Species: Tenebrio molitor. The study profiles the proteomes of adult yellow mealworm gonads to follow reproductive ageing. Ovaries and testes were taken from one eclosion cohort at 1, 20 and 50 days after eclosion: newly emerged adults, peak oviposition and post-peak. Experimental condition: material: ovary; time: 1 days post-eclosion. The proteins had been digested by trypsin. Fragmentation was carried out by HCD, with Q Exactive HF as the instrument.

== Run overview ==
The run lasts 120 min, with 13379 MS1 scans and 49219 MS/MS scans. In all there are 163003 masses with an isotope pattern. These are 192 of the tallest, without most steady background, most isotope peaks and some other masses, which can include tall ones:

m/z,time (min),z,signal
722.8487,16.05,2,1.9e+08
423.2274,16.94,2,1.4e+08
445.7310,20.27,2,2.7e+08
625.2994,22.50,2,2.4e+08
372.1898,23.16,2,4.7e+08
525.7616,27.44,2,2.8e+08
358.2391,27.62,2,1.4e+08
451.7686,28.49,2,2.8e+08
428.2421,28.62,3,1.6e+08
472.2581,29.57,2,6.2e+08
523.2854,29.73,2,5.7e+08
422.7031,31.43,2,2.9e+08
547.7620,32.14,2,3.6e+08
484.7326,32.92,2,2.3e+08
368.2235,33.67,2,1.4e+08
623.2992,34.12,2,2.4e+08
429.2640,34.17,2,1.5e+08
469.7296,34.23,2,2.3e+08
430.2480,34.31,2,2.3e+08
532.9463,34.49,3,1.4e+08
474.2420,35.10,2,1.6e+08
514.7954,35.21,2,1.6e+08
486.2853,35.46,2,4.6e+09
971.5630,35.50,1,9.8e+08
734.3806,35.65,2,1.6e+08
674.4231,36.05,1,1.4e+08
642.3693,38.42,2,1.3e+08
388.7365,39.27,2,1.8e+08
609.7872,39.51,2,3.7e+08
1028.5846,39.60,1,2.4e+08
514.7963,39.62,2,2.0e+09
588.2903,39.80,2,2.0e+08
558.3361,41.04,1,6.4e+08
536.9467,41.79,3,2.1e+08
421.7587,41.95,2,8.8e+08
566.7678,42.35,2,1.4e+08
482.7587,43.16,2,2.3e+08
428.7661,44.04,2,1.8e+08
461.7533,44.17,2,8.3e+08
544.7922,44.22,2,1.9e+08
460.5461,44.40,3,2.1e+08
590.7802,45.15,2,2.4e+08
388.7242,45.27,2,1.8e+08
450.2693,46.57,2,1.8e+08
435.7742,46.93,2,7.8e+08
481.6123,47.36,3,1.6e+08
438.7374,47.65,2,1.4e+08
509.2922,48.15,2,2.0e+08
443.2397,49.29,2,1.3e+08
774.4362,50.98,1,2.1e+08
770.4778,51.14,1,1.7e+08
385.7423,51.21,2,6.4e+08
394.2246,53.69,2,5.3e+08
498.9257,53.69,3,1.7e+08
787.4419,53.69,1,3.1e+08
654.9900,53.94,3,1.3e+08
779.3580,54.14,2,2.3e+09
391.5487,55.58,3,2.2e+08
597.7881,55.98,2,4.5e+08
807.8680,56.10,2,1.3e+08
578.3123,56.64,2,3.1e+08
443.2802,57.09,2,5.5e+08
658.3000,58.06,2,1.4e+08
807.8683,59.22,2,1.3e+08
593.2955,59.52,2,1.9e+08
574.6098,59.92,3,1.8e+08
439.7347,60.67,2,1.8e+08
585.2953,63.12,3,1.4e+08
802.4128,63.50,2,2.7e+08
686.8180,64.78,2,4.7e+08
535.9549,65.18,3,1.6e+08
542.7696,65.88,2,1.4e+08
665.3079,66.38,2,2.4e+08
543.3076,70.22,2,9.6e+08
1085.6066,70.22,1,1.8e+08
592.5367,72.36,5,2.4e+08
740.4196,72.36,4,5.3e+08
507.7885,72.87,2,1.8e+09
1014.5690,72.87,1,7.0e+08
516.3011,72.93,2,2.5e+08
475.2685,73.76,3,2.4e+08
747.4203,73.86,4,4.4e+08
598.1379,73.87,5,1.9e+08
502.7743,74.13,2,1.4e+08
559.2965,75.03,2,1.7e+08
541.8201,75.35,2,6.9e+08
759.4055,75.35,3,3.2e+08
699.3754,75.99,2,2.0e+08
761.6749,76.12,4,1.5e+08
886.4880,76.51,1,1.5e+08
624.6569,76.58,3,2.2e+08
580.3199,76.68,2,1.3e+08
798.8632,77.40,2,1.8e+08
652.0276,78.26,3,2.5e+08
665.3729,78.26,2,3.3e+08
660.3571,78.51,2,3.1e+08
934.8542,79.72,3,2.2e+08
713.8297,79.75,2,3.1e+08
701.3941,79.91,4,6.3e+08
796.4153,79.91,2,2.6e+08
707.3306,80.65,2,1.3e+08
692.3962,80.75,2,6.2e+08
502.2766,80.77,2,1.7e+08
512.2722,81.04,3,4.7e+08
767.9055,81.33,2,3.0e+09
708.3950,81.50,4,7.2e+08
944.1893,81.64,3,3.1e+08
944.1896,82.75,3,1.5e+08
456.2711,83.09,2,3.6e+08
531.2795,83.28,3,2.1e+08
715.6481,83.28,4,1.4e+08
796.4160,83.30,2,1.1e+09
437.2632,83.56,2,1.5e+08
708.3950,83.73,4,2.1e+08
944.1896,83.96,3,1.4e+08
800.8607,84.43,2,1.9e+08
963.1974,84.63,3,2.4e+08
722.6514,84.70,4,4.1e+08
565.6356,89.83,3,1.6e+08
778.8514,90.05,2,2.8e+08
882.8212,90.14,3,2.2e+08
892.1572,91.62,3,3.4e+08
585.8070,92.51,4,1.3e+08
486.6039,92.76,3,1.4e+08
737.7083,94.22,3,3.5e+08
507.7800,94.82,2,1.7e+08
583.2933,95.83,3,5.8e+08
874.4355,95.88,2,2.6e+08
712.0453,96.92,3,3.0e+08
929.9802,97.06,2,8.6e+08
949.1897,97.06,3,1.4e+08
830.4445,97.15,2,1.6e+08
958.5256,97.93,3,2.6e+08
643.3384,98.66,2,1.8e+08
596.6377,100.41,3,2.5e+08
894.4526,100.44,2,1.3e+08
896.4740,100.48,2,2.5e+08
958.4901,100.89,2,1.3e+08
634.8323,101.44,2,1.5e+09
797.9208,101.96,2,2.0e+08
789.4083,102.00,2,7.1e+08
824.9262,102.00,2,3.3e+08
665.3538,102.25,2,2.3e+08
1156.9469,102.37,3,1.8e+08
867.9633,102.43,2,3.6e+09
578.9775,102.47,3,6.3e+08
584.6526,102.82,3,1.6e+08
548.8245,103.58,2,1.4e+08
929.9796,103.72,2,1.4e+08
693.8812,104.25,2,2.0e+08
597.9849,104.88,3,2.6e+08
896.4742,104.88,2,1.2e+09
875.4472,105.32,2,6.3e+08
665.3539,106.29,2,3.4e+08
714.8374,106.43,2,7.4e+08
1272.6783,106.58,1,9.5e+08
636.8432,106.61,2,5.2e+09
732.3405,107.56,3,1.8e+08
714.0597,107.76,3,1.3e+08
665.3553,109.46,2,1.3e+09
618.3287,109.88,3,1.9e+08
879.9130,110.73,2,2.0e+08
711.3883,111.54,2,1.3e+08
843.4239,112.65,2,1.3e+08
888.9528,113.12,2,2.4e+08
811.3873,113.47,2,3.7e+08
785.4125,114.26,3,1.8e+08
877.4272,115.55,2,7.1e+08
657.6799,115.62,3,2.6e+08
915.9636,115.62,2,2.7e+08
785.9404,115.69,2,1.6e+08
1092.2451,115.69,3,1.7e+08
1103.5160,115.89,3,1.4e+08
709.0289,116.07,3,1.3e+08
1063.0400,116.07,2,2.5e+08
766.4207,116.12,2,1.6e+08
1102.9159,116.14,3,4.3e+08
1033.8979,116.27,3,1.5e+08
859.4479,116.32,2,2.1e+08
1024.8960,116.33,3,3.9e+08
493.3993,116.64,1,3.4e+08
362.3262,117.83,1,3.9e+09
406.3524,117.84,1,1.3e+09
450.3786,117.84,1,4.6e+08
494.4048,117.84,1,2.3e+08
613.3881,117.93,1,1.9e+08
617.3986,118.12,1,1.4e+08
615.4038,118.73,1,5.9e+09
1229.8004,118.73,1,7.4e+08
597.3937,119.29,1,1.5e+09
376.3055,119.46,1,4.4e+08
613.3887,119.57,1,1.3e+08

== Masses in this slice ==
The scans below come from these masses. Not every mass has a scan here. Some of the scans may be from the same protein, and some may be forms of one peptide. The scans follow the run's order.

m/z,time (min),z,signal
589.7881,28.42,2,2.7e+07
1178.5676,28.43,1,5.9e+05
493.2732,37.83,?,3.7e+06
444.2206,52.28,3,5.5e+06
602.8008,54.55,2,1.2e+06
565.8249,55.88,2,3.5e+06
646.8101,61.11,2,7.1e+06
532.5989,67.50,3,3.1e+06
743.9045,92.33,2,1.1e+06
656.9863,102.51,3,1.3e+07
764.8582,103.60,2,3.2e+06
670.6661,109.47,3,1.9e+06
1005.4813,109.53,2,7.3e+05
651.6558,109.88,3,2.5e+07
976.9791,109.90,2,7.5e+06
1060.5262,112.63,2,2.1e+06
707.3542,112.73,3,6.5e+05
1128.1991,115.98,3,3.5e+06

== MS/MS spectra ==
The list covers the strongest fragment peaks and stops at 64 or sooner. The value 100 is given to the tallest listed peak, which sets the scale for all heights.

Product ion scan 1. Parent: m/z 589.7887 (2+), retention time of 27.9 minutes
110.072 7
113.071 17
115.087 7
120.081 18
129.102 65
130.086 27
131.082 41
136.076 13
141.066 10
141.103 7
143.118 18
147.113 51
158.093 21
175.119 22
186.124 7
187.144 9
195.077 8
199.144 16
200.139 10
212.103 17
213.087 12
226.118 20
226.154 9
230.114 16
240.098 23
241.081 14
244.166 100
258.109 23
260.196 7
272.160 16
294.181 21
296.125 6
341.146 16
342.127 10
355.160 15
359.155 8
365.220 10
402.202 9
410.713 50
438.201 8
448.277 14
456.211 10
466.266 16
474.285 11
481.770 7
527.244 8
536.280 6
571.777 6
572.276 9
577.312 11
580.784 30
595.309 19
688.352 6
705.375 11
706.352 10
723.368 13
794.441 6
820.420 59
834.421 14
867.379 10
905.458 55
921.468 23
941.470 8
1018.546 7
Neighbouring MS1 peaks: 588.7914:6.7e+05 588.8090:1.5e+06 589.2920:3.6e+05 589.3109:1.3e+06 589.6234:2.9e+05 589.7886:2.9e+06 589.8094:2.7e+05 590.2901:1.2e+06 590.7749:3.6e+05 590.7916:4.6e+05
Best hit: QETPQETAFK
Reliability: near certain, 99%
From: Uncharacterized protein (GEV33_014341, A0A8J6L1V6)
What each peak is: 129.10 y1-H2O, 820.42 y7, 147.11 y1, 410.71 y7++, 580.78 precursor-H2O++, 130.09 y1-NH3, 240.10 b2-H2O, 258.11 b2, 921.47 y8, 294.18 y2, 226.12 int. PQ, 595.31 y5, 120.08 imm(F), 466.27 y4, 341.15 b3-H2O, 230.11 a2, 355.16 int. PQE, 241.08 b2-NH3, 723.37 y6, 342.13 b3-NH3, 456.21 b4, 365.22 y3, 867.38 b8-H2O, 402.20 y7-NH3++, 438.20 b4-H2O, 527.24 int. PQETA, 359.16 b3

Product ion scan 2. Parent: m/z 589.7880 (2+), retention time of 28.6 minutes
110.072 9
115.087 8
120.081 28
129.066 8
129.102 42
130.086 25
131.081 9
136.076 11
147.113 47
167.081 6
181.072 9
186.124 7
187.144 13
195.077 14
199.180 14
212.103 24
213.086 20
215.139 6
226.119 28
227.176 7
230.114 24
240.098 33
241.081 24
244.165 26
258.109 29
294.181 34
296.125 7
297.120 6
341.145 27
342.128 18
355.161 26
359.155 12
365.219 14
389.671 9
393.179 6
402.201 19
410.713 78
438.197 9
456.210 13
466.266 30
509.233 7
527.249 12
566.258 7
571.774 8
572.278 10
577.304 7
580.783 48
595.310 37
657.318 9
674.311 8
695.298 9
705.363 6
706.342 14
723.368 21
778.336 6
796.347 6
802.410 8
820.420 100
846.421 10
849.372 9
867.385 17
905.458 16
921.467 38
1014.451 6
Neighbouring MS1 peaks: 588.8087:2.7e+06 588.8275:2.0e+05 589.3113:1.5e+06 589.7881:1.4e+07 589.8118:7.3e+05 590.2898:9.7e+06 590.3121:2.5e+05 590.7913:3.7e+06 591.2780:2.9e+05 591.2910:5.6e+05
The same precursor as scan 1. Shared peaks include scan 1's y2, y3, y4, y5, y6, y7, y7++ and y8.
Best hit: QETPQETAFK
Reliability: near certain, 99%
From: Uncharacterized protein (GEV33_014341, A0A8J6L1V6)
What each peak is: 820.42 y7, 410.71 y7++, 580.78 precursor-H2O++, 147.11 y1, 129.10 y1-H2O, 921.47 y8, 595.31 y5, 294.18 y2, 240.10 b2-H2O, 466.27 y4, 258.11 b2, 120.08 imm(F), 226.12 int. PQ, 341.15 b3-H2O, 355.16 int. PQE, 130.09 y1-NH3, 241.08 b2-NH3, 230.11 a2, 723.37 y6, 402.20 y7-NH3++, 342.13 b3-NH3, 867.39 b8-H2O, 365.22 y3, 706.34 y6-NH3, 456.21 b4, 359.16 b3, 527.25 int. PQETA, 438.20 b4-H2O, 695.30 b6-H2O, 674.31 int. PQETAF, 802.41 y7-H2O, 577.30 y5-H2O, 566.26 b5-H2O, 796.35 b7-H2O, 1014.45 b9-H2O, 705.36 y6-H2O

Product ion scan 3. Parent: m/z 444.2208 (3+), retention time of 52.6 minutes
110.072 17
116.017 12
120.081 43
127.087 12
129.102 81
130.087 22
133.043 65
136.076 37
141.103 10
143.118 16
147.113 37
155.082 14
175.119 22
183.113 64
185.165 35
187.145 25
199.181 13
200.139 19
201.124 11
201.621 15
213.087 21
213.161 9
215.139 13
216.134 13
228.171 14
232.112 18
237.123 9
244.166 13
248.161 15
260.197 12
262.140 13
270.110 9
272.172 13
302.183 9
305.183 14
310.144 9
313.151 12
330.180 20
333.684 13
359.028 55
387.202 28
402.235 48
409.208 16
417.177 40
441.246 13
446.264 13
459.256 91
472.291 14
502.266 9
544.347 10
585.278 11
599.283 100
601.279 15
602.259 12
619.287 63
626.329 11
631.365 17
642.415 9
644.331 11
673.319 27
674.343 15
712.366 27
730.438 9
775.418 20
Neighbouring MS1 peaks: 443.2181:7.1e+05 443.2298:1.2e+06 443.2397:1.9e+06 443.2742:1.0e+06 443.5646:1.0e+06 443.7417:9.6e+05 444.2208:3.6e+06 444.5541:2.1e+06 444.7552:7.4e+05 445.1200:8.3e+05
Best hit: VMVGPDIC(+57.02)GPGTK
Reliability: likely, 75%
What each peak is: 599.28 b6, 459.26 y5, 129.10 y1-H2O, 133.04 imm(C(cam)), 619.29 y6, 402.24 y4, 147.11 y1, 387.20 b4, 712.37 b7, 130.09 y1-NH3, 330.18 b3, 248.16 y2, 201.62 y4++, 601.28 y6-H2O, 305.18 y3, 441.25 y5-H2O, 313.15 int. GPGT, 602.26 y6-NH3, 310.14 y6++, 270.11 int. GPD

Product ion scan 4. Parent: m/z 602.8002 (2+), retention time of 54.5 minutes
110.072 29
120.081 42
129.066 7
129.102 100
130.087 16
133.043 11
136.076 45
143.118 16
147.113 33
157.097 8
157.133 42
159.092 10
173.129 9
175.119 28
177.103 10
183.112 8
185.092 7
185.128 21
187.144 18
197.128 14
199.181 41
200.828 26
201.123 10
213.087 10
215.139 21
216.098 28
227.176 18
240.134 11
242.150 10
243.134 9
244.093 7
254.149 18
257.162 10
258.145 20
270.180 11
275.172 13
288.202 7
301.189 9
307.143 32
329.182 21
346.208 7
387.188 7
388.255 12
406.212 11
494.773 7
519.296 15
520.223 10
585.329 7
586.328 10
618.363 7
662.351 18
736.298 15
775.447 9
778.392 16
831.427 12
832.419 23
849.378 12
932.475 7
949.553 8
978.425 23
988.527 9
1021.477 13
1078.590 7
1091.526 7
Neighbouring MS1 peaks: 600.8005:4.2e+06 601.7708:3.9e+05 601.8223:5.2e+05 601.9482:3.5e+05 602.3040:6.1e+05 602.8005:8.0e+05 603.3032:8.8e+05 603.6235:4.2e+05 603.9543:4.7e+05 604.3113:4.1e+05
Best hit: LLEITDDEEK
Reliability: near certain, 99%
From: Ubiquitin carboxyl-terminal hydrolase (GEV33_014414, A0A8J6H526)
What each peak is: 129.10 y1-H2O, 199.18 a2, 147.11 y1, 978.43 y8, 258.15 y2-H2O, 227.18 b2, 130.09 y1-NH3, 736.30 y6, 849.38 y7, 520.22 y4, 1091.53 y9, 387.19 y3-H2O

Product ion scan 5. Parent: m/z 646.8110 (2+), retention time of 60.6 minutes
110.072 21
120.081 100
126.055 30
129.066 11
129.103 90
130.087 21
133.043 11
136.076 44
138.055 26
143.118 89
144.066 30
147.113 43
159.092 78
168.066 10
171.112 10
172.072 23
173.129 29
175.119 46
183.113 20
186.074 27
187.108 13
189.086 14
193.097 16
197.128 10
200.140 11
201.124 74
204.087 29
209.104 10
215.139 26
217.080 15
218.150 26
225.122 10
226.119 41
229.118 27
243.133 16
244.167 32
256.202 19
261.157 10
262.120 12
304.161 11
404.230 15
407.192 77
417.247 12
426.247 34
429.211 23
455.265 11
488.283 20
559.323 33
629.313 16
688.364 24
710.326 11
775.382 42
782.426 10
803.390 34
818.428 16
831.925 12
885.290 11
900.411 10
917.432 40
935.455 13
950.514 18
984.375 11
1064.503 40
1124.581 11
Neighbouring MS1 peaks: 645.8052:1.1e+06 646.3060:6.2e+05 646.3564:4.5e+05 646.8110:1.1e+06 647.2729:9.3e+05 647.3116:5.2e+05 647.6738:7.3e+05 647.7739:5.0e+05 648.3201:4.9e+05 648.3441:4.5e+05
Best hit: EVFNDEAALER
Reliability: near certain, 99%
From: Uncharacterized protein (GEV33_014341, A0A8J6L1V6)
What each peak is: 120.08 imm(F), 201.12 a2, 175.12 y1, 917.43 y8, 1064.50 y9, 803.39 y7, 559.32 y5, 229.12 b2, 688.36 y6, 488.28 y4, 417.25 y3, 304.16 y2, 900.41 y8-NH3

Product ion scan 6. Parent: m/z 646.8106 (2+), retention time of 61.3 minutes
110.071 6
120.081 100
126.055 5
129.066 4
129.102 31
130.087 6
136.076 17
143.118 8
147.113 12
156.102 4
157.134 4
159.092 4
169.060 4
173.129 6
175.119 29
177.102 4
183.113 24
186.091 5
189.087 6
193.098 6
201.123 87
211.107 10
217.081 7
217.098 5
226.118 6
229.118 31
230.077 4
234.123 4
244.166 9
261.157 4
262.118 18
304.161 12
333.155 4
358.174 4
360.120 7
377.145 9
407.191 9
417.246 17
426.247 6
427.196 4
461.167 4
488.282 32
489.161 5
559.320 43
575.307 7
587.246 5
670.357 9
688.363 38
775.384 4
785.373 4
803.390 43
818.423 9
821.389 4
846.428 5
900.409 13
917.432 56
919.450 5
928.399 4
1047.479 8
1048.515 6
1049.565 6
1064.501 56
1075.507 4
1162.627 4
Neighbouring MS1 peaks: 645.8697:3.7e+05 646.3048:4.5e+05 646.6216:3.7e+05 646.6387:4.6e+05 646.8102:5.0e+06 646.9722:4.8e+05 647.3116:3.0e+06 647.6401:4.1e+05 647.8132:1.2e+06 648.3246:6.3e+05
Same precursor as scan 5. Shared peaks include that scan's y2, y3, y4, y5, y6, y7, y8 and y9.
Best hit: EVFNDEAALER
Reliability: near certain, 99%
From: Uncharacterized protein (GEV33_014341, A0A8J6L1V6)
What each peak is: 120.08 imm(F), 201.12 a2, 917.43 y8, 1064.50 y9, 559.32 y5, 803.39 y7, 688.36 y6, 488.28 y4, 229.12 b2, 175.12 y1, 262.12 int. FN, 417.25 y3, 900.41 y8-NH3, 304.16 y2, 211.11 b2-H2O, 377.15 int. FND, 670.36 y6-H2O, 1047.48 y9-NH3, 587.25 b5-H2O, 234.12 int. FN-CO, 358.17 b3-H2O, 230.08 int. ND, 785.37 y7-H2O

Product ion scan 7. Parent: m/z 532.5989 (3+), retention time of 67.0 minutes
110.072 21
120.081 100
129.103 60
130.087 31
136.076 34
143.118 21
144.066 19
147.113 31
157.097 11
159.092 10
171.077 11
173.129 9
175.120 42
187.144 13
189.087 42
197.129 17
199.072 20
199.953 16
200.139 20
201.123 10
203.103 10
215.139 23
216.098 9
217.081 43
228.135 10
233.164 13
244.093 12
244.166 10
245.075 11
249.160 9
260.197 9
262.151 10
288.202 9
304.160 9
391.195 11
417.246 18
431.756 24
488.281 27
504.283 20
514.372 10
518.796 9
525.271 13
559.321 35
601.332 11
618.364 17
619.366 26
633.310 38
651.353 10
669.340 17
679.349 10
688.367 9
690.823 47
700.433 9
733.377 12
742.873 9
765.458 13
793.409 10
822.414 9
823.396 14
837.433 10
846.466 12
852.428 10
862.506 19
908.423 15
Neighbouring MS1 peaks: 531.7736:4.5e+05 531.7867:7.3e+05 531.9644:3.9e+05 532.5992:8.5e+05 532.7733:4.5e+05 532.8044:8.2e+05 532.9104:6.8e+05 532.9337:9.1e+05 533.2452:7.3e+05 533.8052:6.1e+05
Against scan 5, this peptide measures about 303.17 Da heavier. Recurring here: scan 5's y1, y2, y3, y4, y5 and y6.
Best hit: FREVFNDEAALER
Reliability: near certain, 99%
From: Uncharacterized protein (GEV33_014341, A0A8J6L1V6)
What each peak is: 120.08 imm(F), 175.12 y1, 559.32 y5, 488.28 y4, 417.25 y3, 908.42 b7, 793.41 b6, 679.35 b5, 304.16 y2, 688.37 y6

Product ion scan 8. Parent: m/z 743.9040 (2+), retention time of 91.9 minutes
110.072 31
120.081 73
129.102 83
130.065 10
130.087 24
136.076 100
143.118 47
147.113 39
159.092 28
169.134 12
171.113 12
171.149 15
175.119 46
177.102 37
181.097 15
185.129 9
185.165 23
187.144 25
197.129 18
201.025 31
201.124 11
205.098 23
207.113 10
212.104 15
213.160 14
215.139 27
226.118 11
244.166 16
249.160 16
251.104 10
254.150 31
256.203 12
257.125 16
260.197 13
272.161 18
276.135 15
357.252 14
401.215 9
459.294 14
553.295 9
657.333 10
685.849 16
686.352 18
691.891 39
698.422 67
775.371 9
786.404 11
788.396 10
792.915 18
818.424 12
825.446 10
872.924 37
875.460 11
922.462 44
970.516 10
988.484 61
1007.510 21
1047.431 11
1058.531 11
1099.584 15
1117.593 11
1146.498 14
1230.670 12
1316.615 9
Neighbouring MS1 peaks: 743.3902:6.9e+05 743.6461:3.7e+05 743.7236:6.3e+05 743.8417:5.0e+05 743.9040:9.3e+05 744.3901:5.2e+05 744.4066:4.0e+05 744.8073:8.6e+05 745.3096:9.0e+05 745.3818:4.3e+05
Best hit: (+57.02)-AQLFALTGVQPER
Reliability: toss-up, 40%
From: Ubiquitin carboxyl-terminal hydrolase (GEV33_014414, A0A8J6H526), if the peptide is right
What each peak is: 120.08 imm(F), 175.12 y1, 257.13 b2, 1099.58 y10-H2O, 1230.67 y11, 786.40 y7, 1117.59 y10, 970.52 y9, 401.22 y3

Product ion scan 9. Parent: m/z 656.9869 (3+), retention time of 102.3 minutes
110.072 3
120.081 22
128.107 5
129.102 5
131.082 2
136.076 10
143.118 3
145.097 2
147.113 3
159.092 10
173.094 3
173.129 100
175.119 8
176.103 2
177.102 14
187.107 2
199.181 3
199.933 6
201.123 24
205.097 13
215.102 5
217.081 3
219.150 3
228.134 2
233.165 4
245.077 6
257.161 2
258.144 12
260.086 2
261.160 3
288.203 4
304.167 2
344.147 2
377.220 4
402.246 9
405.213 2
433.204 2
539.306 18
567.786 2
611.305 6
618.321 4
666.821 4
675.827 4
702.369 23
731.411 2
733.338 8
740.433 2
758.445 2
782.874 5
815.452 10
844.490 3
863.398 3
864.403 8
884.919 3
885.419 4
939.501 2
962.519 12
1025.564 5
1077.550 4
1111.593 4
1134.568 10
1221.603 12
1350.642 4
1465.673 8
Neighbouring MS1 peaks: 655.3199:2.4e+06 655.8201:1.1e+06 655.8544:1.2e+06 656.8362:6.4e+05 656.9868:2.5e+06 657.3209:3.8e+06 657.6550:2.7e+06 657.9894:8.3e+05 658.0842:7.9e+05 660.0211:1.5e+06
Best hit: none found

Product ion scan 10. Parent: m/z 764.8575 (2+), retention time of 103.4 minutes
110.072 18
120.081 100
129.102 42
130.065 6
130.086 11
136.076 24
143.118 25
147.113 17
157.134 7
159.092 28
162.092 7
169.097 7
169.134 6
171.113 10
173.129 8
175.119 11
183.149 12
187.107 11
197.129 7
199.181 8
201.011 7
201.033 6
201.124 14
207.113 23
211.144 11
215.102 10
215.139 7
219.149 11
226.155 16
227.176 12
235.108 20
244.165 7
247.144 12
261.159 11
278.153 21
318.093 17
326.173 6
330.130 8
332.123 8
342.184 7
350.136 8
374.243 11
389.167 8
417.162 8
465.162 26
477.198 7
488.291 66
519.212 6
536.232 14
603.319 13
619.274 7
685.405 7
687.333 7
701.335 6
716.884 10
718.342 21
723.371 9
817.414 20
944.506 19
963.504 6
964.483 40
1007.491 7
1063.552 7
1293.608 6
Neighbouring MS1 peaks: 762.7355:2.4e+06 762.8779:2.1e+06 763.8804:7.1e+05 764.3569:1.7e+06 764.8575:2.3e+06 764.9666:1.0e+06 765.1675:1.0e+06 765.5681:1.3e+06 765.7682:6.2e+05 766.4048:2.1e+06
Best hit: FSDDVFVDDPIMK picked at isotope +1
Reliability: near certain, 99%
From: Uncharacterized protein (GEV33_014341, A0A8J6L1V6)
What each peak is: 120.08 imm(F), 488.29 y4, 129.10 y1-H2O, 964.48 y8, 465.16 b4, 207.11 a2, 718.34 y6, 278.15 y2, 817.41 y7, 235.11 b2, 318.09 int. SDD, 147.11 y1, 603.32 y5, 183.15 int. PI-CO, 247.14 int. VF, 219.15 int. VF-CO, 130.09 y1-NH3, 187.11 int. DV-CO, 211.14 int. PI, 215.10 int. DV, 332.12 b3-H2O, 350.14 b3, 330.13 int. DDV, 417.16 int. SDDV, 477.20 int. DDVF, 1063.55 y9, 342.18 int. PIM, 1293.61 y11, 326.17 int. DPI

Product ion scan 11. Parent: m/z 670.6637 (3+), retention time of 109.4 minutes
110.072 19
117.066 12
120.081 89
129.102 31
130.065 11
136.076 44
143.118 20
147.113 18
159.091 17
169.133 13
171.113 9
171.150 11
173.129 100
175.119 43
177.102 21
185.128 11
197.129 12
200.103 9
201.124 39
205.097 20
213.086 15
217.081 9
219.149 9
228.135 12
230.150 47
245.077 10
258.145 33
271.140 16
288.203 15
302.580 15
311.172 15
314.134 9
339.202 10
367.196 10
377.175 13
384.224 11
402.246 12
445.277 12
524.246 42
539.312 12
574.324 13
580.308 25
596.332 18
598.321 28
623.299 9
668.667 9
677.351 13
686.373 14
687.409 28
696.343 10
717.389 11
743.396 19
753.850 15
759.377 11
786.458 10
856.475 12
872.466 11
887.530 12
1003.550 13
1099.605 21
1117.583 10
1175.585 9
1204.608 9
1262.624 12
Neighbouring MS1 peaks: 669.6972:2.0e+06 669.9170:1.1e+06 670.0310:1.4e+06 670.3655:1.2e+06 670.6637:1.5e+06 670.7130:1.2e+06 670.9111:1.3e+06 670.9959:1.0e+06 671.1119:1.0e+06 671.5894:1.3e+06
Best hit: SIGFVDESGDFLFH(+57.02)NIR
Reliability: likely, 75%
From: Uncharacterized protein (GEV33_014341, A0A8J6L1V6), if the peptide is right
What each peak is: 173.13 a2, 120.08 imm(F), 230.15 a3, 175.12 y1, 201.12 b2, 258.15 b3, 177.10 int. GF-CO, 205.10 int. GF, 143.12 int. IG-CO, 110.07 imm(H), 743.40 y5, 596.33 y4, 753.85 y12++, 288.20 y2, 1003.55 y7, 1262.62 y10, 402.25 y3, 856.48 y6, 228.14 int. NI, 696.34 y11++, 245.08 int. DE, 217.08 int. ES, 623.30 y10-NH3++, 171.11 int. IG, 1175.59 y9

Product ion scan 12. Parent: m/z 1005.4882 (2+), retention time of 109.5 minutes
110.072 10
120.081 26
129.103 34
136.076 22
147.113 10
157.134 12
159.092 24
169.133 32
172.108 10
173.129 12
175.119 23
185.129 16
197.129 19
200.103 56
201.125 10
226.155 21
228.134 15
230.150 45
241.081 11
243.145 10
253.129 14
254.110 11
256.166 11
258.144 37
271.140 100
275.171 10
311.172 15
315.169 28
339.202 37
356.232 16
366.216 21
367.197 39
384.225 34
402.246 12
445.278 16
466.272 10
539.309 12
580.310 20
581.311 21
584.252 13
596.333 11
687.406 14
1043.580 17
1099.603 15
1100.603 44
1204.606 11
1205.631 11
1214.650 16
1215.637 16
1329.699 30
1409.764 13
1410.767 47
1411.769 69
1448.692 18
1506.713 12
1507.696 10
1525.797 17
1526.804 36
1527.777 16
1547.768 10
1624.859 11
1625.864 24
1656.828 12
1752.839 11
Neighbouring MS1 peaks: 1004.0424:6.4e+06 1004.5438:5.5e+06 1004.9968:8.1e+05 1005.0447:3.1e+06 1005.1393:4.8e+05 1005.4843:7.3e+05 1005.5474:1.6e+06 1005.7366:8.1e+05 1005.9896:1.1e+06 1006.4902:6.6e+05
Best hit: SIGFVDE(+57.02)SGDFLFHNIR
Reliability: long shot, 10%
Other candidates: SIGFVDESGD(+57.02)FLFHNIR (long shot, 5%); SIGFVD(+57.02)ESGDFLFHNIR (long shot, 5%); SIGFVDESGDFLFH(+57.02)NIR (long shot, 5%)
Localization is not certain.
From: Uncharacterized protein (GEV33_014341, A0A8J6L1V6), if the peptide is right
What each peak is for the leading candidate: 230.15 a3, 258.14 b3, 120.08 imm(F), 175.12 y1, 539.31 y4, 173.13 a2, 402.25 y3, 1506.71 y12, 1752.84 y14, 110.07 imm(H), 201.13 b2

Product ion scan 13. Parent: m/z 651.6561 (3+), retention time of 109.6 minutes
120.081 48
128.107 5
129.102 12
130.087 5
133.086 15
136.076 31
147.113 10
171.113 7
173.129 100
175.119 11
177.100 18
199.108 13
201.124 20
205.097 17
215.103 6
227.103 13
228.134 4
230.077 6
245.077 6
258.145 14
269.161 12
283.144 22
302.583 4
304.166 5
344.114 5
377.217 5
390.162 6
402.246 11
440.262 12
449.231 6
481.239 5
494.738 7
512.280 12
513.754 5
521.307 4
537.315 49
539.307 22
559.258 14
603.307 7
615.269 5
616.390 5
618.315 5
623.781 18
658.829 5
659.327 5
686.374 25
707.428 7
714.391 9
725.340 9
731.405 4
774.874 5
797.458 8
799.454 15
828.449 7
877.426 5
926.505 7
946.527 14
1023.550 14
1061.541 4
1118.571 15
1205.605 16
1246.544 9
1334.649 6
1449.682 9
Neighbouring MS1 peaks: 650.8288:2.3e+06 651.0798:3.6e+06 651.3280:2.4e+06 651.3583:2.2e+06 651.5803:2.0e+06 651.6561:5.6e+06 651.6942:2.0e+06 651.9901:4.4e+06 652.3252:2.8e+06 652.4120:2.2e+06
Best hit: SIGFVDESGDFLFHNIR
Reliability: near certain, 99%
From: Uncharacterized protein (GEV33_014341, A0A8J6L1V6)
What each peak is: 173.13 a2, 120.08 imm(F), 686.37 y5, 539.31 y4, 201.12 b2, 177.10 int. GF-CO, 205.10 int. GF, 1205.61 y10, 799.45 y6, 1118.57 y9, 258.15 b3, 946.53 y7, 402.25 y3, 175.12 y1, 725.34 y12++, 1449.68 y12, 603.31 y10++, 171.11 int. IG, 245.08 int. DE, 1334.65 y11, 215.10 int. VD, 774.87 y13++, 304.17 int. GFV, 228.13 int. NI

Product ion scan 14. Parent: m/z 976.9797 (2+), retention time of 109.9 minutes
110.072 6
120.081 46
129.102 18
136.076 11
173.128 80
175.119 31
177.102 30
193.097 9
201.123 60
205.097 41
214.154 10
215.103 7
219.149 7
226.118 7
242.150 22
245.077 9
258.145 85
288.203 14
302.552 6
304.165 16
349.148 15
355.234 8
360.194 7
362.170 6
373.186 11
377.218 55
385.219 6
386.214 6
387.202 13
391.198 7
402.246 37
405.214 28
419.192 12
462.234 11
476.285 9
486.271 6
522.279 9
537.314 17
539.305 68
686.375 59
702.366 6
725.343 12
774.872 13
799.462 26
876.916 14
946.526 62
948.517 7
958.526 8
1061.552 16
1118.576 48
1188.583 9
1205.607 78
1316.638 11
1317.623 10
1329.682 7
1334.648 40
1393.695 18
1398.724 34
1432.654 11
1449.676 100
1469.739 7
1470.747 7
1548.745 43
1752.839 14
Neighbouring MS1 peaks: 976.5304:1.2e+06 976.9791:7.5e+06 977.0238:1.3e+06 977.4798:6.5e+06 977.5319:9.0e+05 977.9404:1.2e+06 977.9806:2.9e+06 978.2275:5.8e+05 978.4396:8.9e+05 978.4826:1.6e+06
Same neutral mass as scan 13, at another charge and at about the same time. The peaks in common include scan 13's y6, y7, y9, y10, y11, y12, y12++ and y13++.
Best hit: SIGFVDESGDFLFHNIR
Reliability: near certain, 99%
From: Uncharacterized protein (GEV33_014341, A0A8J6L1V6)
What each peak is: 1449.68 y12, 258.15 b3, 173.13 a2, 1205.61 y10, 539.31 y4, 946.53 y7, 201.12 b2, 686.38 y5, 377.22 a4, 1118.58 y9, 120.08 imm(F), 1548.75 y13, 205.10 int. GF, 1334.65 y11, 402.25 y3, 175.12 y1, 177.10 int. GF-CO, 405.21 b4, 799.46 y6, 304.17 int. GFV, 1061.55 y8, 876.92 y15++, 288.20 y2, 1752.84 y15, 387.20 b4-H2O, 774.87 y13++, 419.19 int. GFVD, 725.34 y12++, 1316.64 y11-H2O, 1432.65 y12-NH3, 1317.62 y11-NH3, 522.28 y4-NH3, 1188.58 y10-NH3, 245.08 int. DE, 215.10 int. VD, 486.27 b5-H2O, 110.07 imm(H), 385.22 y3-NH3, 362.17 int. FVD

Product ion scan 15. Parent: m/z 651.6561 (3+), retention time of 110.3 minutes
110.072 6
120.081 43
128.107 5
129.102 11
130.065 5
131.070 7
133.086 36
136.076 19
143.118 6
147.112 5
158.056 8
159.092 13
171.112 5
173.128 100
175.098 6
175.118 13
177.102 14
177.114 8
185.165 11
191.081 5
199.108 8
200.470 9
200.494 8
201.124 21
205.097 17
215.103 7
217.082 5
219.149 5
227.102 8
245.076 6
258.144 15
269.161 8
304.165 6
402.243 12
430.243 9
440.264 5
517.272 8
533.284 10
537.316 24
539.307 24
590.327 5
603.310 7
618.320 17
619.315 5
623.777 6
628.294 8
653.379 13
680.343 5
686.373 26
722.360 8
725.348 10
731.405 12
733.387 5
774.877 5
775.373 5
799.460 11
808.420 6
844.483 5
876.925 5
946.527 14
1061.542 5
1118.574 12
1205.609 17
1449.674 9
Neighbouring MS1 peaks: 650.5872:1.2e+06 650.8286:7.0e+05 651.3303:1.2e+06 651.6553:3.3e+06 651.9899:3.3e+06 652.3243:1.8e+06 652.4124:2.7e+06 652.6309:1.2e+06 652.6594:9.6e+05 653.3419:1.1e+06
The same precursor as scan 13. Recurring here: scan 13's y6, y7, y9, y10, y10++, y12, y12++ and y13++.
Best hit: SIGFVDESGDFLFHNIR
Reliability: near certain, 99%
From: Uncharacterized protein (GEV33_014341, A0A8J6L1V6)
What each peak is: 173.13 a2, 120.08 imm(F), 686.37 y5, 539.31 y4, 201.12 b2, 205.10 int. GF, 1205.61 y10, 258.14 b3, 177.10 int. GF-CO, 946.53 y7, 175.12 y1, 1118.57 y9, 402.24 y3, 799.46 y6, 725.35 y12++, 1449.67 y12, 603.31 y10++, 215.10 int. VD, 110.07 imm(H), 143.12 int. IG-CO, 245.08 int. DE, 304.17 int. GFV, 619.32 b6, 775.37 y13++ 13C, 171.11 int. IG, 1061.54 y8, 774.88 y13++, 876.93 y15++, 217.08 int. ES

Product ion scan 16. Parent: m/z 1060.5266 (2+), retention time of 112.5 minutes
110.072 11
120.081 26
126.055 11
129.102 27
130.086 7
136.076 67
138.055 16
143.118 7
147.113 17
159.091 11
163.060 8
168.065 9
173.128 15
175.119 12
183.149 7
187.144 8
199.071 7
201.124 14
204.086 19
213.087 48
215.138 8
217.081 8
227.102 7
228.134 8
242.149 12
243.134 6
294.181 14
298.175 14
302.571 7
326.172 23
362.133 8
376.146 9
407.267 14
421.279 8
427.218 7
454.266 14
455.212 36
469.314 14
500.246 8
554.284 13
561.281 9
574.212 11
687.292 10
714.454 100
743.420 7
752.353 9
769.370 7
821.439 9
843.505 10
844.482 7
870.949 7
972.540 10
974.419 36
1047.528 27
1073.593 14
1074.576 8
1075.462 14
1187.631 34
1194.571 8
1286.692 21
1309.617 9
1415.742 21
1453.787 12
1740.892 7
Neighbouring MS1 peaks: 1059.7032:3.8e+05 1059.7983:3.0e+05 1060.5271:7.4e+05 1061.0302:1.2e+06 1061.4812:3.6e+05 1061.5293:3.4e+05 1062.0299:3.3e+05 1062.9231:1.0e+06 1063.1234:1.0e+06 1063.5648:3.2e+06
Best hit: ESYPDIEVNTEEPPLLFK
Reliability: near certain, 99%
From: Ubiquitin carboxyl-terminal hydrolase (GEV33_014414, A0A8J6H526)
What each peak is: 714.45 y6, 136.08 imm(Y), 213.09 int. PD, 455.21 int. PDIE, 1187.63 y10, 129.10 y1-H2O, 120.08 imm(F), 326.17 int. PDI, 1286.69 y11, 1415.74 y12, 147.11 y1, 294.18 y2, 407.27 y3, 1073.59 y9, 554.28 int. PDIEV, 574.21 b5-H2O, 972.54 y8, 843.51 y7, 687.29 b6-H2O, 217.08 b2, 215.14 int. IE-CO, 362.13 b3-H2O, 421.28 int. PPLL, 227.10 int. EP, 870.95 y15++, 130.09 y1-NH3, 1740.89 y15, 199.07 b2-H2O, 243.13 int. IE

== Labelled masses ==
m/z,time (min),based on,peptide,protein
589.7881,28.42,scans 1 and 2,QETPQETAFK,Uncharacterized protein (A0A8J6L1V6)
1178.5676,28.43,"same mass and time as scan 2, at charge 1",QETPQETAFK,Uncharacterized protein (A0A8J6L1V6)
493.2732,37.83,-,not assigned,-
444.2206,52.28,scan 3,VMVGPDIC(+57.02)GPGTK (uncertain),-
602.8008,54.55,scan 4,LLEITDDEEK,Ubiquitin carboxyl-terminal hydrolase (A0A8J6H526)
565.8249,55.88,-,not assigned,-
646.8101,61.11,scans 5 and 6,EVFNDEAALER,Uncharacterized protein (A0A8J6L1V6)
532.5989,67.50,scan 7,FREVFNDEAALER,Uncharacterized protein (A0A8J6L1V6)
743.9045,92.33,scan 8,(+57.02)-AQLFALTGVQPER (only a guess),"Ubiquitin carboxyl-terminal hydrolase (A0A8J6H526), if the peptide is right"
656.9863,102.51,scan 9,not assigned,-
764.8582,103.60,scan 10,FSDDVFVDDPIMK picked at isotope +1,Uncharacterized protein (A0A8J6L1V6)
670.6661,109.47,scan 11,SIGFVDESGDFLFH(+57.02)NIR (uncertain),"Uncharacterized protein (A0A8J6L1V6), if the peptide is right"
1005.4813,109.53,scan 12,SIGFVDE(+57.02)SGDFLFHNIR (only a guess),"Uncharacterized protein (A0A8J6L1V6), if the peptide is right"
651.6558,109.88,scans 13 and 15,SIGFVDESGDFLFHNIR,Uncharacterized protein (A0A8J6L1V6)
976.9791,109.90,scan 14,SIGFVDESGDFLFHNIR,Uncharacterized protein (A0A8J6L1V6)
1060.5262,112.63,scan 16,ESYPDIEVNTEEPPLLFK,Ubiquitin carboxyl-terminal hydrolase (A0A8J6H526)
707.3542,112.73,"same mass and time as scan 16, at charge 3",ESYPDIEVNTEEPPLLFK,Ubiquitin carboxyl-terminal hydrolase (A0A8J6H526)
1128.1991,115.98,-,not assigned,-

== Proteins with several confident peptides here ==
- Scans 1, 2, 5, 6, 7, 10, 13, 14 and 15: 5 peptides of Uncharacterized protein (GEV33_014341, A0A8J6L1V6). These scans cover residues 35-47, 56-72, 75-87 and 96-105 of its 161 residues. Scans 11 and 12 may belong here too.
- Scans 4 and 16: 2 peptides of Ubiquitin carboxyl-terminal hydrolase (GEV33_014414, A0A8J6H526). These scans cover residues 13-30 and 477-486 of its 491 residues. Scan 8 may belong here too.